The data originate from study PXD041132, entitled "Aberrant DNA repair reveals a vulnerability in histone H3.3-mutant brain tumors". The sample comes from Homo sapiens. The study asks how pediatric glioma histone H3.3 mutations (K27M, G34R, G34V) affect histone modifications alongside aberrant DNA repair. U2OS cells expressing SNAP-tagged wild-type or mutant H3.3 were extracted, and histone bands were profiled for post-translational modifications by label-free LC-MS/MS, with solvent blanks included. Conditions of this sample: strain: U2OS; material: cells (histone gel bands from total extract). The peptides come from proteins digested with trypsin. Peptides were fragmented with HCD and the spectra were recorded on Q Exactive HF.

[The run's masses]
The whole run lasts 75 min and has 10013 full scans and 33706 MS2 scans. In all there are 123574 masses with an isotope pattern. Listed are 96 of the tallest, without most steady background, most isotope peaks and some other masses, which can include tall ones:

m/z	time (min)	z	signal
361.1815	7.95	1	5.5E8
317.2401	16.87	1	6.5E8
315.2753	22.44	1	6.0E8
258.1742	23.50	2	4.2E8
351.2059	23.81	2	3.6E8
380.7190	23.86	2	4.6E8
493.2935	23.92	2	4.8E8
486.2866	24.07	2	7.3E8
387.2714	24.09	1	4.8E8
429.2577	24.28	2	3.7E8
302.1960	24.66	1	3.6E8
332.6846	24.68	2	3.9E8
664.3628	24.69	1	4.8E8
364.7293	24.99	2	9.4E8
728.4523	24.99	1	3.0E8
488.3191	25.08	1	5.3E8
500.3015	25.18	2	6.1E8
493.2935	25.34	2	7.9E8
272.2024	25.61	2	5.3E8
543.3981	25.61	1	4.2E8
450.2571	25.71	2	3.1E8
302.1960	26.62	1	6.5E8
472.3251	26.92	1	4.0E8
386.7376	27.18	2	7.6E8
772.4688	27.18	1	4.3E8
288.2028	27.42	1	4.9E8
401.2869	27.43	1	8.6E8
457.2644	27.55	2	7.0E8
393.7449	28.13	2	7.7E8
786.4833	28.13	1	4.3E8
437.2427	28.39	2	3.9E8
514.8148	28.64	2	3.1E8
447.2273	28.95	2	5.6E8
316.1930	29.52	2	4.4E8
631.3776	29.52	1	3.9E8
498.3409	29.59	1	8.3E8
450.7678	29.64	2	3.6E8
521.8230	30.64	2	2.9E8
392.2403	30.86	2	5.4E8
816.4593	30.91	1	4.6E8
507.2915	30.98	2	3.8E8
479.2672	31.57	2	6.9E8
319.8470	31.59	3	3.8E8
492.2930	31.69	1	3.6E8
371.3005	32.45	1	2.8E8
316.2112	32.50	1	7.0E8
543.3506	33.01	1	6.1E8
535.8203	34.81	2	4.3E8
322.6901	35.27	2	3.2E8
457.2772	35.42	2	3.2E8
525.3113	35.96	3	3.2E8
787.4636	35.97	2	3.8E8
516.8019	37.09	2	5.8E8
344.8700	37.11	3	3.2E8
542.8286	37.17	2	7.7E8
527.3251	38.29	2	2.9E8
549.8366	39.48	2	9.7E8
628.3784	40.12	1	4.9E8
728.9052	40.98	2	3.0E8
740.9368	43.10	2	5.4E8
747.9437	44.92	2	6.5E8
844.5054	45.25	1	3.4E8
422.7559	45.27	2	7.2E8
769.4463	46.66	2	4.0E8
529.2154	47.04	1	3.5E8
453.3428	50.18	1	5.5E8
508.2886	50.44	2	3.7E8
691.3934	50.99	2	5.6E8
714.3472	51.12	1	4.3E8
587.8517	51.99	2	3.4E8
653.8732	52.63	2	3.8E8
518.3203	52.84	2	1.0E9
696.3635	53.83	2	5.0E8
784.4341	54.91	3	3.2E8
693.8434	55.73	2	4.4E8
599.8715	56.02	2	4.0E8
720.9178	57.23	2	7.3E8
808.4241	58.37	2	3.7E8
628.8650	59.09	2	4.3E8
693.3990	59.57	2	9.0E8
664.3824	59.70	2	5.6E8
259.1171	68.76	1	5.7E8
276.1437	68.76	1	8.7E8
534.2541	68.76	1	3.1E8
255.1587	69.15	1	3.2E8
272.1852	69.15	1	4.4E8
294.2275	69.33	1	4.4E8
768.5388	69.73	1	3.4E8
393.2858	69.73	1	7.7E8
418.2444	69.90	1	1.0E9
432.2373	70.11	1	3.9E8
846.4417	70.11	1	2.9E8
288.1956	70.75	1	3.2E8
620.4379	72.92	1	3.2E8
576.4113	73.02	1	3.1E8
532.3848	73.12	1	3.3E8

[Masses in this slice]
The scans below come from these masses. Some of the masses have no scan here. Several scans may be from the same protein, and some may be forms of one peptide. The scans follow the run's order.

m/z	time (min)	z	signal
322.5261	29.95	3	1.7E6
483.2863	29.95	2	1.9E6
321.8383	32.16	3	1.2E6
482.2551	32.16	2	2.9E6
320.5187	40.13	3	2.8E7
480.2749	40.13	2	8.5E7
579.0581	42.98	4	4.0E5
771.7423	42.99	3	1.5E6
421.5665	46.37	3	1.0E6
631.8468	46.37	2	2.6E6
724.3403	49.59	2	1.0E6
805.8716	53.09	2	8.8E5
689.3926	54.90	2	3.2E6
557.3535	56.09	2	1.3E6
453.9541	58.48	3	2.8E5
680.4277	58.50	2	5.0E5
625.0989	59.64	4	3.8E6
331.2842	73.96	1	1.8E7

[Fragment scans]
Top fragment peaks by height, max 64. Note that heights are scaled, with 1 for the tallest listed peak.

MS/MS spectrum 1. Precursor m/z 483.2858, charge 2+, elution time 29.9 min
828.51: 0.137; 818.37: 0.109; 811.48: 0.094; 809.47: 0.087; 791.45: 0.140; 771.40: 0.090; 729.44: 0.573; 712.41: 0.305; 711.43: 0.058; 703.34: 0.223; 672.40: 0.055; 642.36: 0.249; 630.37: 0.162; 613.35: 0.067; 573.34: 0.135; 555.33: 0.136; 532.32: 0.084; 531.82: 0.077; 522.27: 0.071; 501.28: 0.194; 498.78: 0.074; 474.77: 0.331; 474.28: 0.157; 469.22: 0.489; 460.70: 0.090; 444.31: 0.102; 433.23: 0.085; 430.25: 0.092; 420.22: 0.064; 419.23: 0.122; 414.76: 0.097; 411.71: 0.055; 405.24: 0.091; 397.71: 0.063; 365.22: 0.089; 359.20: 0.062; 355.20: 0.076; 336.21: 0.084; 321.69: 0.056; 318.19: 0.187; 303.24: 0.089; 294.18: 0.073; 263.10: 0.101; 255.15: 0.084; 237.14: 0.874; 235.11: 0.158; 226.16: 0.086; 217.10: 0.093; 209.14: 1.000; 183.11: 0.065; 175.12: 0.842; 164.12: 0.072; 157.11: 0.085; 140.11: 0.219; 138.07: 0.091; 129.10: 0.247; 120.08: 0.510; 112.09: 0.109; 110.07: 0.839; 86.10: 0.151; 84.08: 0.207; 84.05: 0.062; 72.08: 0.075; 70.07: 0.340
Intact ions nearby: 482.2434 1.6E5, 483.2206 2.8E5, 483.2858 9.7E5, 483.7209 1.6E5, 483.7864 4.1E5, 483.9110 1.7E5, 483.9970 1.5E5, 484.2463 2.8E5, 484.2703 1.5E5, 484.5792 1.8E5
Ranking: {"HVVGEIRR": "near certain"}
Protein: Galactokinase (GALK1, P51570)
Annotated peaks: a(2) = 209.14 | b(2) = 237.14 | y(1) = 175.12 | Imm-H = 110.07 | y(6) = 729.44 | p-17(2+) = 474.77 | y(6)-17 = 712.41 | b(3)-18 = 318.19 | y(5) = 630.37 | p-18(2+) = 474.28 | Imm-L/I = 86.10 | b(7) = 791.45 | y(7) = 828.51 | y(4) = 573.34 | Imm-R-17 = 112.09 | y(3) = 444.31 | y(7)(2+) = 414.76 | y(7)-17 = 811.48 | y(6)(2+) = 365.22 | y(1)-18 = 157.11 | b(3) = 336.21 | Imm-V = 72.08 | b(5) = 522.27 | y(5)-17 = 613.35 | Imm-E-18 = 84.05 | y(6)-18 = 711.43

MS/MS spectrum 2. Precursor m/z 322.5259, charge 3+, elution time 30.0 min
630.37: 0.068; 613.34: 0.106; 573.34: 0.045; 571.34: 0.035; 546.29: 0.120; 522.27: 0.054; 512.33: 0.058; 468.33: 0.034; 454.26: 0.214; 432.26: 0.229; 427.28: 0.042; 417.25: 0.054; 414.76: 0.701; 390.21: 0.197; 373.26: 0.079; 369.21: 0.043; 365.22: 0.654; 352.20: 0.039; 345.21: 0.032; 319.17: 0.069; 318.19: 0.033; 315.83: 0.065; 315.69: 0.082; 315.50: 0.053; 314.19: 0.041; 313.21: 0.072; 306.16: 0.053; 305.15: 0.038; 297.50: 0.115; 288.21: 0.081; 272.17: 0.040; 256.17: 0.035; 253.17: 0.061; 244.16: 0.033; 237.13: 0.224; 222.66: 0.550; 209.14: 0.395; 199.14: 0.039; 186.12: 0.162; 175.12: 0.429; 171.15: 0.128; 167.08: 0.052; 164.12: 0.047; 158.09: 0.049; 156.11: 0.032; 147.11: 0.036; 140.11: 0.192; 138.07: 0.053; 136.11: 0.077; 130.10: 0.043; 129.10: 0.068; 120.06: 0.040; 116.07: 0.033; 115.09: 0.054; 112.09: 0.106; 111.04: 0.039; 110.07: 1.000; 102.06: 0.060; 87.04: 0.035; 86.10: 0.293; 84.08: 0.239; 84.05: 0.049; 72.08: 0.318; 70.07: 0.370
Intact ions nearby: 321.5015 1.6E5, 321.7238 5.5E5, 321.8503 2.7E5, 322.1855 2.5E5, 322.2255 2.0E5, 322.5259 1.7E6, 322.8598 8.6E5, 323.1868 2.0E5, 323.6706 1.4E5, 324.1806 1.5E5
Same neutral mass as scan 1, at another charge and at about the same time. The peaks in common include scan 1's b(2), b(5), y(1), y(5), y(6)(2+) and y(7)(2+).
Ranking: {"HVVGEIRR": "near certain"}
Protein: Galactokinase (GALK1, P51570)
Annotated peaks: Imm-H = 110.07 | y(7)(2+) = 414.76 | y(6)(2+) = 365.22 | y(3)(2+) = 222.66 | y(1) = 175.12 | a(2) = 209.14 | Imm-V = 72.08 | Imm-L/I = 86.10 | b(2) = 237.13 | VV-28 internal = 171.15 | Imm-R-17 = 112.09 | y(5)-17 = 613.34 | y(5)(2+) = 315.69 | y(2)-18 = 313.21 | y(5) = 630.37 | Imm-E = 102.06 | b(5) = 522.27 | y(1)-17 = 158.09 | Imm-E-18 = 84.05 | y(3)-17 = 427.28 | y(2)-17 = 314.19 | VV internal = 199.14 | VVG internal = 256.17 | b(3)-18 = 318.19

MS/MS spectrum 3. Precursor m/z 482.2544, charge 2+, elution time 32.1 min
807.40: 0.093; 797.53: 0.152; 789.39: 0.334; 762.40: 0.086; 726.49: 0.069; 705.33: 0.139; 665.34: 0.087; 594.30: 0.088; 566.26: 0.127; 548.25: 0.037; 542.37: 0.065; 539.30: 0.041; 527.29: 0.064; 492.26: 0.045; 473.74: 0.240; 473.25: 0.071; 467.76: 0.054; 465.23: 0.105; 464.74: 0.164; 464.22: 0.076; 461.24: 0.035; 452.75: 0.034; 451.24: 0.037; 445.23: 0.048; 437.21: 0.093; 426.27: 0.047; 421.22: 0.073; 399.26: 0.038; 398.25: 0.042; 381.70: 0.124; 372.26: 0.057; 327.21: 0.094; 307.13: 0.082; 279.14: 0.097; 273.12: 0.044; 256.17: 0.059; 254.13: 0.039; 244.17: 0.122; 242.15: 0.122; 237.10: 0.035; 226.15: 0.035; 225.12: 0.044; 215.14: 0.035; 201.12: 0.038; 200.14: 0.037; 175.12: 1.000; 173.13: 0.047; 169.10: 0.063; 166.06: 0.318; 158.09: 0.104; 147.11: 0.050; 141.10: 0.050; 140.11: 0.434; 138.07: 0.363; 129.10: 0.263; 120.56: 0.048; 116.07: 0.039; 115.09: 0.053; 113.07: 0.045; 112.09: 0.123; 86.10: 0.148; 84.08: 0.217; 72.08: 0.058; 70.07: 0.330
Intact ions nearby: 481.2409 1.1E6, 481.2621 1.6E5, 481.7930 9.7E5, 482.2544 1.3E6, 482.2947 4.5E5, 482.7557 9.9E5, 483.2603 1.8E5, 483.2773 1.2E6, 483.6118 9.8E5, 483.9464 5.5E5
Ranking: {"GK[Propionyl]REFDR": "very likely"}
Protein: SERPINE1 mRNA-binding protein 1 (SERBP1, Q8NC51)
Annotated peaks: y(1) = 175.12 | b(6) = 789.39 | p-17(2+) = 473.74 | y(5)-17 = 705.33 | y(4) = 566.26 | Imm-R-17 = 112.09 | b(2) = 242.15 | y(1)-17 = 158.09 | y(3) = 437.21 | p-18(2+) = 473.25 | b(4) = 527.29 | y(6)-17(2+) = 445.23 | y(2)-17 = 273.12 | b(2)-17 = 225.12 | b(3) = 398.25 | y(4)-18 = 548.25

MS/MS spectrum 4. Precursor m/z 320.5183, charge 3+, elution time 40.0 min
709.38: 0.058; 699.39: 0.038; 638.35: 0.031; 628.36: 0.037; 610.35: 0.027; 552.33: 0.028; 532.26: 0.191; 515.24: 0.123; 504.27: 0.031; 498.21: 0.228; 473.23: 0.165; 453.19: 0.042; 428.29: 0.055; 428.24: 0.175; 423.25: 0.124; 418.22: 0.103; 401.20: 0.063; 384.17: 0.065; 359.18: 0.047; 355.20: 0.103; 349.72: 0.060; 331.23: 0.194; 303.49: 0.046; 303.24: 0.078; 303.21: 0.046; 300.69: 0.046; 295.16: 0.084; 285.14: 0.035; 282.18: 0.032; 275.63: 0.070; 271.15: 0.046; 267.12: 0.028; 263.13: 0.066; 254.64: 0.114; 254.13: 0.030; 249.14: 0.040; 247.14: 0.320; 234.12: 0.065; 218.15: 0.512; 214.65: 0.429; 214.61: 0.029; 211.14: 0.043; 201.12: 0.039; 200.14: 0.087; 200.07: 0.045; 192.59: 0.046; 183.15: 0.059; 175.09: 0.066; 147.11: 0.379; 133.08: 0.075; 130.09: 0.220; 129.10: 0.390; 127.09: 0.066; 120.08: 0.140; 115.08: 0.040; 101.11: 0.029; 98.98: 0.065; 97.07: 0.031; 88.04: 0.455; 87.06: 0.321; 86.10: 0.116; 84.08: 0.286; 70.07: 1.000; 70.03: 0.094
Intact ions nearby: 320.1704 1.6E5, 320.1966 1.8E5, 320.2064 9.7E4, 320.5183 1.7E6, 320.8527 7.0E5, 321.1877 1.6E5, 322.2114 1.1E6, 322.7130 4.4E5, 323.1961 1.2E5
Ranking: {"NFRNPLAK": "near certain"}
Protein: Alpha-enolase (ENO1, P06733)
Annotated peaks: Imm-P = 70.07 | y(2) = 218.15 | y(4)(2+) = 214.65 | y(1)-18 = 129.10 | y(1) = 147.11 | a(1) = 87.06 | Imm-K-17 = 84.08 | y(1)-17 = 130.09 | y(3) = 331.23 | b(4) = 532.26 | Imm-F = 120.08 | y(7)(2+) = 423.25 | b(4)-17 = 515.24 | Imm-L/I = 86.10 | b(3) = 418.22 | y(2)-18 = 200.14 | a(2) = 234.12 | b(3)-17 = 401.20 | y(6)(2+) = 349.72 | PL-28 internal = 183.15 | RN internal = 271.15 | PL internal = 211.14 | y(2)-17 = 201.12 | PLA internal = 282.18 | a(4) = 504.27 | Imm-K = 101.11

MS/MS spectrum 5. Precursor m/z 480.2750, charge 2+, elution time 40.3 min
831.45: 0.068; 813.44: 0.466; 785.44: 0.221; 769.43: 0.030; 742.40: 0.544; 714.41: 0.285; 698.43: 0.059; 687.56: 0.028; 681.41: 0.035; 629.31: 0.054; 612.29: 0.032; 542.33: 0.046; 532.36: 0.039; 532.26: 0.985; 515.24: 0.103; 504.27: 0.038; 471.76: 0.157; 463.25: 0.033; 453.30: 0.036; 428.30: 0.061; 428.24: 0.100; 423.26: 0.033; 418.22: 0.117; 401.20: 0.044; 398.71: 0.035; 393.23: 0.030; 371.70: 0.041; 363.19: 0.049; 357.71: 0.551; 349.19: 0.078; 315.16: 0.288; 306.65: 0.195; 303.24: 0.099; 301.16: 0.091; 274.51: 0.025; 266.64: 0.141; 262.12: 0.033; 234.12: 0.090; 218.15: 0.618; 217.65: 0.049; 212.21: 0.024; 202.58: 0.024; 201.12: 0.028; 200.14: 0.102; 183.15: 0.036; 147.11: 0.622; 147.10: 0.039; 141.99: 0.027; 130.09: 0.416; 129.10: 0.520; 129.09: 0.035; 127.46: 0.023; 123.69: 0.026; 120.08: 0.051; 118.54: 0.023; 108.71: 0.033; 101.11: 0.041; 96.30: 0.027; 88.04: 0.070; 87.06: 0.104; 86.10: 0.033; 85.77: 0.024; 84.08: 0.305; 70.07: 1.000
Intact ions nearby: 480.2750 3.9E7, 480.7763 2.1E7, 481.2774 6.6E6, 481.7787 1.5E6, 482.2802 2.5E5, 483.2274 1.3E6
The same neutral mass as scan 4, at another charge and at about the same time. The peaks in common include scan 4's b(3), b(4), y(1), y(2) and y(7)(2+).
Ranking: {"NFRNPLAK": "near certain"}
Protein: Alpha-enolase (ENO1, P06733)
Annotated peaks: Imm-P = 70.07 | b(4) = 532.26 | y(1) = 147.11 | y(2) = 218.15 | b(6) = 742.40 | y(1)-18 = 129.10 | b(7) = 813.44 | y(1)-17 = 130.09 | Imm-K-17 = 84.08 | b(5)(2+) = 315.16 | a(6) = 714.41 | a(7) = 785.44 | b(5)-17(2+) = 306.65 | p-17(2+) = 471.76 | b(4)(2+) = 266.64 | b(3) = 418.22 | a(1) = 87.06 | b(4)-17 = 515.24 | y(2)-18 = 200.14 | a(2) = 234.12 | y(6) = 698.43 | b(5) = 629.31 | Imm-F = 120.08 | b(6)-17(2+) = 363.19 | y(5) = 542.33 | b(3)-17 = 401.20 | Imm-K = 101.11 | b(6)(2+) = 371.70 | a(4) = 504.27 | b(7)-17(2+) = 398.71 | y(6)-17 = 681.41 | b(2) = 262.12 | y(7)(2+) = 423.26 | Imm-L/I = 86.10 | b(5)-17 = 612.29 | y(2)-17 = 201.12

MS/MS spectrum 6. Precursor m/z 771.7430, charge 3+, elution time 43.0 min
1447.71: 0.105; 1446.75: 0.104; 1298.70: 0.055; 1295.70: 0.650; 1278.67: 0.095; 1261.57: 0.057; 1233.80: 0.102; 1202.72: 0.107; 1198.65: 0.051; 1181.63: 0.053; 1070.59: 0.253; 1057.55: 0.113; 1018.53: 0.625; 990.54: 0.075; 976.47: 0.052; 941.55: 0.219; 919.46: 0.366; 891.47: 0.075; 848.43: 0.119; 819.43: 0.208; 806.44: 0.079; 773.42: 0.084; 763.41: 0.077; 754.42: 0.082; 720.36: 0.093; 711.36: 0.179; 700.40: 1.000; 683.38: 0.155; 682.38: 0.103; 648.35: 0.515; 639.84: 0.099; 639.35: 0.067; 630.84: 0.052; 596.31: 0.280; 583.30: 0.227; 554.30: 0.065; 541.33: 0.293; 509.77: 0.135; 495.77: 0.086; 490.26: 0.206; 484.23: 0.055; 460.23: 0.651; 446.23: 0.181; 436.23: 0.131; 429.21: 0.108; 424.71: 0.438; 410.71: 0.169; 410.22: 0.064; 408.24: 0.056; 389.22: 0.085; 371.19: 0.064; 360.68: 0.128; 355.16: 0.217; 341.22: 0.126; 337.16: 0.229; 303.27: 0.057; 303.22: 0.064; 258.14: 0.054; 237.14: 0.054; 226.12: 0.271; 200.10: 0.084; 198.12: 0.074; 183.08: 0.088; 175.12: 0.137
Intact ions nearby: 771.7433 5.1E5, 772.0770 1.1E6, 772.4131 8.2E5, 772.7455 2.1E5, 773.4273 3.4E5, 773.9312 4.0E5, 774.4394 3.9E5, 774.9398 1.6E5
Ranking: {"AQHVFQHAVPQEGK[Propionyl]PITNQK": "very likely"}
Protein: Bleomycin hydrolase (BLMH, Q13867)
Annotated peaks: y(6) = 700.40 | b(8)(2+) = 460.23 | y(11) = 1295.70 | b(9) = 1018.53 | y(11)(2+) = 648.35 | b(7)(2+) = 424.71 | b(8) = 919.46 | PQEGK[Propionyl] internal = 596.31 | PQ internal = 226.12 | y(9) = 1070.59 | b(3) = 337.16 | b(5) = 583.30 | y(8) = 941.55 | PQE internal = 355.16 | y(4) = 490.26 | b(6) = 711.36 | y(6)-17 = 683.38 | b(9)(2+) = 509.77 | b(4) = 436.23 | b(7) = 848.43 | y(11)-17(2+) = 639.84 | y(11)-17 = 1278.67 | b(2)-17 = 183.08 | y(3) = 389.22 | b(2) = 200.10 | a(9) = 990.54 | a(8) = 891.47 | PQ-28 internal = 198.12 | y(11)-18(2+) = 639.35 | PITNQ internal = 554.30 | EGK[Propionyl] internal = 371.19 | a(4) = 408.24 | FQHA internal = 484.23 | y(2)-17 = 258.14 | HV internal = 237.14 | y(10)-17 = 1181.63 | y(10) = 1198.65

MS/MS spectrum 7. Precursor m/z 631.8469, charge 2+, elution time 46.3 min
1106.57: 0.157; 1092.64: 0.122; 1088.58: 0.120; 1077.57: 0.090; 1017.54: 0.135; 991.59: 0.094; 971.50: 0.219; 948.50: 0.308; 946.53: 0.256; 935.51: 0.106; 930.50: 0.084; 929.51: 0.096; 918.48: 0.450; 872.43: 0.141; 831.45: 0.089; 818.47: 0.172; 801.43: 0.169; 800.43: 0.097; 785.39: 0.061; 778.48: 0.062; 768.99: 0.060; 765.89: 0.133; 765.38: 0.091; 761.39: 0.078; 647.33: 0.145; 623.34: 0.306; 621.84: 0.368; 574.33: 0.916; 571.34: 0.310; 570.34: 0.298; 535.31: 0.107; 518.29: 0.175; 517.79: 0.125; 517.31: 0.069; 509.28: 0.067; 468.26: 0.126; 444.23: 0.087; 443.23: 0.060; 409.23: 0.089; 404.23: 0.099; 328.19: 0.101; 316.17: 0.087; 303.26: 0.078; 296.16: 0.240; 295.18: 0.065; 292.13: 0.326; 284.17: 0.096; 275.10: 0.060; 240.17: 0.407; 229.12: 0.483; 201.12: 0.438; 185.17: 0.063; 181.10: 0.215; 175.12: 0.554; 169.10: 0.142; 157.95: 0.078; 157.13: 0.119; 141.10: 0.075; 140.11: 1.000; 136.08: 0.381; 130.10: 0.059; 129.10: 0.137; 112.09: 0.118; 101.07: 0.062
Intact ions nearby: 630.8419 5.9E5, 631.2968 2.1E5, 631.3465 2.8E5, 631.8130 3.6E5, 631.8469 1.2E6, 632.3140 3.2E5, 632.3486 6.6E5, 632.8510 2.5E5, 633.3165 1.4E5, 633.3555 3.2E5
Ranking: {"DLVSK[Propionyl]EGFRR": "very likely"}
Protein: Galactokinase (GALK1, P51570)
Annotated peaks: y(9)(2+) = 574.33 | y(1) = 175.12 | b(2) = 229.12 | y(7)-17 = 918.48 | a(2) = 201.12 | p-17(2+) = 623.34 | y(4)-17 = 518.29 | y(5)-17 = 647.33 | y(8)-17 = 1017.54 | y(7)(2+) = 468.26 | y(8)(2+) = 517.79 | b(9) = 1088.58 | Imm-R-17 = 112.09 | y(4) = 535.31 | y(7) = 935.51 | b(3) = 328.19 | y(6)-17 = 831.45 | y(8)-17(2+) = 509.28 | b(7) = 785.39

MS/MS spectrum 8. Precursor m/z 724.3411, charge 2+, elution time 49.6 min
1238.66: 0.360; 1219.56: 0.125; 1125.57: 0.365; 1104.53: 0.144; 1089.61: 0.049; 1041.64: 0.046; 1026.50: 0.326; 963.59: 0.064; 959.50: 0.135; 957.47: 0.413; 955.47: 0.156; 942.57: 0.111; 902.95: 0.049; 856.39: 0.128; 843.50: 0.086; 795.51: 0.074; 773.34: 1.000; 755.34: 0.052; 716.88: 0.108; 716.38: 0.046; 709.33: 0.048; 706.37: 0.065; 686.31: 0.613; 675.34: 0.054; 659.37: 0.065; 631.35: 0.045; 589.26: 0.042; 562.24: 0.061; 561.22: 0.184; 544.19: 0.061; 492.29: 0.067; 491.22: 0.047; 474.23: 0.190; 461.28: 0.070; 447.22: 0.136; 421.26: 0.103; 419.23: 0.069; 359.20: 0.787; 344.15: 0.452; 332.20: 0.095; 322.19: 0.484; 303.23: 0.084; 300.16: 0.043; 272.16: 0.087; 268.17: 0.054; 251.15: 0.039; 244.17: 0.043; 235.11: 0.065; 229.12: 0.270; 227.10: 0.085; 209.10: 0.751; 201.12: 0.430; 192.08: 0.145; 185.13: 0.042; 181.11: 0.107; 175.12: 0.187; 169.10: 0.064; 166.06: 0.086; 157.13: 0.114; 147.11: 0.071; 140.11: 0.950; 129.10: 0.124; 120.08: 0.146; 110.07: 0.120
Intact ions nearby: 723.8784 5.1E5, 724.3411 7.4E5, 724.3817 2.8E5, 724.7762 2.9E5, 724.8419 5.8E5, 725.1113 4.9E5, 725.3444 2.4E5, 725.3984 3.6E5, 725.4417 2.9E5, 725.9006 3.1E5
Ranking: {"DLDFK[Propionyl]SPDDPSR": "very likely"}
Protein: Alpha-enolase (ENO1, P06733)
Annotated peaks: y(7) = 773.34 | y(3) = 359.20 | y(6) = 686.31 | b(3) = 344.15 | a(2) = 201.12 | y(8) = 957.47 | b(2) = 229.12 | y(4) = 474.23 | y(1) = 175.12 | Imm-F = 120.08 | y(9) = 1104.53 | DFK[Propionyl] internal = 447.22 | y(10) = 1219.56 | FK[Propionyl] internal = 332.20 | K[Propionyl]S internal = 272.16 | FK[Propionyl]S internal = 419.23 | b(5) = 675.34 | y(7)-18 = 755.34 | b(4) = 491.22 | K[Propionyl]S-28 internal = 244.17 | y(5) = 589.26

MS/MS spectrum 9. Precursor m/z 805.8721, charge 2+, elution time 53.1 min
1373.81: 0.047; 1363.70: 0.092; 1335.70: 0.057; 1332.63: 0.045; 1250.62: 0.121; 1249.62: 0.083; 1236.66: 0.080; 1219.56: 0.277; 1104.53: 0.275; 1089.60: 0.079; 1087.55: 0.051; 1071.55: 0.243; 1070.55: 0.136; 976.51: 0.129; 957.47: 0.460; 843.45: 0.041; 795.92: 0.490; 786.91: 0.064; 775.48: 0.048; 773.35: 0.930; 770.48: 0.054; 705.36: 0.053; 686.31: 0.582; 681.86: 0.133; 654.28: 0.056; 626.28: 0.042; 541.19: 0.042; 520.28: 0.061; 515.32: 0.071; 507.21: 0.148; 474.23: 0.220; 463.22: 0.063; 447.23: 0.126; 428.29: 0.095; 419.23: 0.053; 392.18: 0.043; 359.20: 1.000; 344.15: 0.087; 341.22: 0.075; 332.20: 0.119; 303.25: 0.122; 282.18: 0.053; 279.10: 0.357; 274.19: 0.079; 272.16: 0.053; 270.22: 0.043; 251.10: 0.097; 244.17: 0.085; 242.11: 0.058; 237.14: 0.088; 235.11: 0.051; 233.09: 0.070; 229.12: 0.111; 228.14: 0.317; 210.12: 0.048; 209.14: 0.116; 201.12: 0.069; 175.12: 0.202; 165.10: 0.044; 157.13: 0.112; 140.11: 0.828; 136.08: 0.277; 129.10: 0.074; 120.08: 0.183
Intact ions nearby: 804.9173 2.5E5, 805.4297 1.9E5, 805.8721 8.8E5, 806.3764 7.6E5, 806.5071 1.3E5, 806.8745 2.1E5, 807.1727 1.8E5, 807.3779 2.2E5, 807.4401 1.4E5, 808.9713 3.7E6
Compared with scan 8, the neutral mass is about 163.06 Da heavier. The peaks in common include that scan's y(1), y(3), y(4), y(6), y(7), y(8), y(9) and y(10). Shifted by that mass: scan 8's b(2) to 392.18 (b(3) here), b(3) to 507.21 (b(4) here), b(4) to 654.28 (b(5) here).
Ranking: {"YDLDFK[Propionyl]SPDDPSR": "very likely"}
Protein: Alpha-enolase (ENO1, P06733)
Annotated peaks: y(3) = 359.20 | y(7) = 773.35 | y(6) = 686.31 | y(8) = 957.47 | b(2) = 279.10 | Imm-Y = 136.08 | y(10) = 1219.56 | y(9) = 1104.53 | y(4) = 474.23 | y(1) = 175.12 | Imm-F = 120.08 | b(4) = 507.21 | DFK[Propionyl] internal = 447.23 | FK[Propionyl] internal = 332.20 | DL internal = 229.12 | a(2) = 251.10 | DLD internal = 344.15 | K[Propionyl]S-28 internal = 244.17 | DL-28 internal = 201.12 | b(7)(2+) = 463.22 | b(5) = 654.28 | K[Propionyl]S internal = 272.16 | FK[Propionyl]S internal = 419.23 | b(3) = 392.18 | a(5) = 626.28

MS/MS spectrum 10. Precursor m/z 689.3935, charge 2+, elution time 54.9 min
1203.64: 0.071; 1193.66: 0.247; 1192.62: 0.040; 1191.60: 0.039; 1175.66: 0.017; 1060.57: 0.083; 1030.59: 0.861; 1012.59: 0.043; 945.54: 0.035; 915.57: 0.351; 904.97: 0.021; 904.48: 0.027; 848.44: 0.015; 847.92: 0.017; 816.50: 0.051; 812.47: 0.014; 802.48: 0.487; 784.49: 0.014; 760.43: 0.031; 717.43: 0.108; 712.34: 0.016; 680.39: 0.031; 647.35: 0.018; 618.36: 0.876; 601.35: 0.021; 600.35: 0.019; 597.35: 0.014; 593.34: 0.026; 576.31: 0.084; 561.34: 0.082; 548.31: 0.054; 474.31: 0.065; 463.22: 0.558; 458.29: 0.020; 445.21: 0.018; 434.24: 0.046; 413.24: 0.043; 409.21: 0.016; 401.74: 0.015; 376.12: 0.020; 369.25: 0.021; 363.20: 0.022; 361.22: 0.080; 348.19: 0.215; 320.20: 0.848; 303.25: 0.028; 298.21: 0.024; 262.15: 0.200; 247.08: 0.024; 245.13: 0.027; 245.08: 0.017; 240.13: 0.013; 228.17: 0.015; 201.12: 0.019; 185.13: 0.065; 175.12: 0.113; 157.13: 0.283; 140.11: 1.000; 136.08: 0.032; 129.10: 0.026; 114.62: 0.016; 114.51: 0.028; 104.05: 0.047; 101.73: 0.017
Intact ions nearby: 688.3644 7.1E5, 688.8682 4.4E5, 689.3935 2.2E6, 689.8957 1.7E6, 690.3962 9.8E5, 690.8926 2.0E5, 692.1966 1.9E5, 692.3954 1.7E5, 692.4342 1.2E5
Ranking: {"K[Propionyl]YDLK[Propionyl]GSLVSR": "very likely"}
Protein: Phosphatidylinositol 5-phosphate 4-kinase type-2 gamma (PIP4K2C, Q8TBX8)
Annotated peaks: y(6) = 618.36 | y(9) = 1030.59 | a(2) = 320.20 | b(3) = 463.22 | y(7) = 802.48 | y(8) = 915.57 | a(1) = 157.13 | y(10) = 1193.66 | b(2) = 348.19 | y(2) = 262.15 | y(1) = 175.12 | b(4) = 576.31 | y(5) = 561.34 | y(3) = 361.22 | y(4) = 474.31 | a(4) = 548.31 | y(9)-18 = 1012.59 | DLK[Propionyl] internal = 413.24 | Imm-Y = 136.08 | p-18(2+) = 680.39 | b(5) = 760.43 | b(7) = 904.48 | y(2)-17 = 245.13 | b(10)-18(2+) = 593.34 | LK[Propionyl] internal = 298.21 | y(8)(2+) = 458.29 | SL internal = 201.12 | y(6)-18 = 600.35 | b(3)-18 = 445.21 | y(10)-18 = 1175.66 | y(7)(2+) = 401.74

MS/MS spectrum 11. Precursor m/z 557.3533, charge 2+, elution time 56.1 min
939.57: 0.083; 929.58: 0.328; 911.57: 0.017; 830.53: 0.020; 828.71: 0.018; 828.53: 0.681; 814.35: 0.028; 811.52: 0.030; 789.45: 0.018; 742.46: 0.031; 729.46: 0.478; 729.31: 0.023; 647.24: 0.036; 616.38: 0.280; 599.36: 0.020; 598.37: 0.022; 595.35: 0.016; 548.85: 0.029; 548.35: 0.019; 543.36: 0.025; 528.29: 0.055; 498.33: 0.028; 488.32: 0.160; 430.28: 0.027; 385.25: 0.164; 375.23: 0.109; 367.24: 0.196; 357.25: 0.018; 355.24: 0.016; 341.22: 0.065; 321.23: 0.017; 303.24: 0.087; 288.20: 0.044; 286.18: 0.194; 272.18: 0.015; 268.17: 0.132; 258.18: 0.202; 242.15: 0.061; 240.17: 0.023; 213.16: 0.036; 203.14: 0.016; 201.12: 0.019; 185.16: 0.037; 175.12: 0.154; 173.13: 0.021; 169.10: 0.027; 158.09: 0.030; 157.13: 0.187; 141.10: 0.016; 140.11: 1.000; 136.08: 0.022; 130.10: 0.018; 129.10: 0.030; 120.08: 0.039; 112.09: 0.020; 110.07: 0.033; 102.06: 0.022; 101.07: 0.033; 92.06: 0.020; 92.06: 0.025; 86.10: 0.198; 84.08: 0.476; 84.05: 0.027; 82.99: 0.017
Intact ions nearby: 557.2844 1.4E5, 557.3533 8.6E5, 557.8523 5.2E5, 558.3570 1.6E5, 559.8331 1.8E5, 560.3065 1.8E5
Ranking: {"K[Propionyl]TVLQLSLR": "very likely"}
Protein: Serine/threonine-protein kinase VRK1 (VRK1, Q99986)
Annotated peaks: y(7) = 828.53 | y(6) = 729.46 | y(8) = 929.58 | y(5) = 616.38 | a(2) = 258.18 | Imm-L/I = 86.10 | b(3)-18 = 367.24 | b(2) = 286.18 | a(1) = 157.13 | b(3) = 385.25 | y(4) = 488.32 | y(1) = 175.12 | b(2)-18 = 268.17 | y(3) = 375.23 | VLQ internal = 341.22 | LQ internal = 242.15 | y(2) = 288.20 | VL-28 internal = 185.16 | VL internal = 213.16 | Imm-Q = 101.07 | y(1)-17 = 158.09 | b(4) = 498.33 | Imm-Q-17 = 84.05 | y(5)-18 = 598.37 | TV-28 internal = 173.13 | y(5)-17 = 599.36 | Imm-R-17 = 112.09 | p-18(2+) = 548.35 | TV internal = 201.12 | a(3) = 357.25 | y(8)-18 = 911.57 | LQL internal = 355.24

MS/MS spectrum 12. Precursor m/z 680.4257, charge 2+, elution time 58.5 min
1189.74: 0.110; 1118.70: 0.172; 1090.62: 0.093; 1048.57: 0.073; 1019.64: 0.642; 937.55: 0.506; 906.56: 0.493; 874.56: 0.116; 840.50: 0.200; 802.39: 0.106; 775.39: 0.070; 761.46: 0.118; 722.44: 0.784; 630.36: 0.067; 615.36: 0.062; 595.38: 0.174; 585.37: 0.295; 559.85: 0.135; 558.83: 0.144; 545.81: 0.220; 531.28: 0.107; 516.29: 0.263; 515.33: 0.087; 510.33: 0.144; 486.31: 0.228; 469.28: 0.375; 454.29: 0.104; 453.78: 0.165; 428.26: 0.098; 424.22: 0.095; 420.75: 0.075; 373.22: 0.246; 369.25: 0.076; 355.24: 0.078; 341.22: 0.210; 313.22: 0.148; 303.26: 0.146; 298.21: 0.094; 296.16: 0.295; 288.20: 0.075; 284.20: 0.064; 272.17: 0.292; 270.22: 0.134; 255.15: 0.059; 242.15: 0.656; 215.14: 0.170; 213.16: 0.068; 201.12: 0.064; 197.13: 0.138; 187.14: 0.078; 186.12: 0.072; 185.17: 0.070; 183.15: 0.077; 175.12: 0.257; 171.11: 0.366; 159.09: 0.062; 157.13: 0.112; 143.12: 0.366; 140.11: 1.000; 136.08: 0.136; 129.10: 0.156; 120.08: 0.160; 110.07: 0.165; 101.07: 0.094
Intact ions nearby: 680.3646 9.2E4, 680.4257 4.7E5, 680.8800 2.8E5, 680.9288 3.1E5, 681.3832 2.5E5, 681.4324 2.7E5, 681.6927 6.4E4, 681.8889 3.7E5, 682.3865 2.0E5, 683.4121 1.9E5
Ranking: {"GLAVLK[Propionyl]HVLTPR": "very likely"}
Protein: 1-acyl-sn-glycerol-3-phosphate acyltransferase epsilon (AGPAT5, Q9NUQ2)
Annotated peaks: y(6) = 722.44 | b(3) = 242.15 | y(8) = 1019.64 | y(7) = 906.56 | y(4)-17 = 469.28 | a(2) = 143.12 | b(2) = 171.11 | y(5) = 585.37 | y(2) = 272.17 | y(1) = 175.12 | y(3) = 373.22 | y(4) = 486.31 | b(4) = 341.22 | y(10)(2+) = 595.38 | y(9) = 1118.70 | LT internal = 215.14 | Imm-H = 110.07 | y(7)(2+) = 453.78 | a(4) = 313.22 | y(8)(2+) = 510.33 | LT-18 internal = 197.13 | y(9)(2+) = 559.85 | LK[Propionyl]-28 internal = 270.22 | b(8) = 874.56 | y(10) = 1189.74 | LK[Propionyl] internal = 298.21 | LT-28 internal = 187.14 | VL-28 internal = 185.17 | VL internal = 213.16 | LAV internal = 284.20 | y(2)-17 = 255.15

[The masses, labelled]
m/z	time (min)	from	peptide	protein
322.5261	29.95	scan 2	HVVGEIRR	GALK1
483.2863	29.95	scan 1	HVVGEIRR	GALK1
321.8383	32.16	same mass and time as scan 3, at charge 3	GK[Propionyl]REFDR	SERBP1
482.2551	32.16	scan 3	GK[Propionyl]REFDR	SERBP1
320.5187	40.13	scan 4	NFRNPLAK	ENO1
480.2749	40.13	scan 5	NFRNPLAK	ENO1
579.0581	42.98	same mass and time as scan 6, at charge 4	AQHVFQHAVPQEGK[Propionyl]PITNQK	BLMH
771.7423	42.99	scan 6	AQHVFQHAVPQEGK[Propionyl]PITNQK	BLMH
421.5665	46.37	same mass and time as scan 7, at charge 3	DLVSK[Propionyl]EGFRR	GALK1
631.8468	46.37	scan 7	DLVSK[Propionyl]EGFRR	GALK1
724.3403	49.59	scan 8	DLDFK[Propionyl]SPDDPSR	ENO1
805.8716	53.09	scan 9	YDLDFK[Propionyl]SPDDPSR	ENO1
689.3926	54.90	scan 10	K[Propionyl]YDLK[Propionyl]GSLVSR	PIP4K2C
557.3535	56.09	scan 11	K[Propionyl]TVLQLSLR	VRK1
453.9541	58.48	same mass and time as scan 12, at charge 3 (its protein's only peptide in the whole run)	GLAVLK[Propionyl]HVLTPR	AGPAT5 (rests on one peptide)
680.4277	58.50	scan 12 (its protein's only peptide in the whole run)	GLAVLK[Propionyl]HVLTPR	AGPAT5 (rests on one peptide)
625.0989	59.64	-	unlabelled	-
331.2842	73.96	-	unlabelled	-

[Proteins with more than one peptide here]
- Scans 1, 2 and 7: 2 peptides of Galactokinase (GALK1, P51570). These scans cover residues 268-277 and 280-287 of its 392 residues.
- Scans 4, 5, 8 and 9: 3 peptides of Alpha-enolase (ENO1, P06733). These scans cover residues 257-269 and 427-434 of its 434 residues.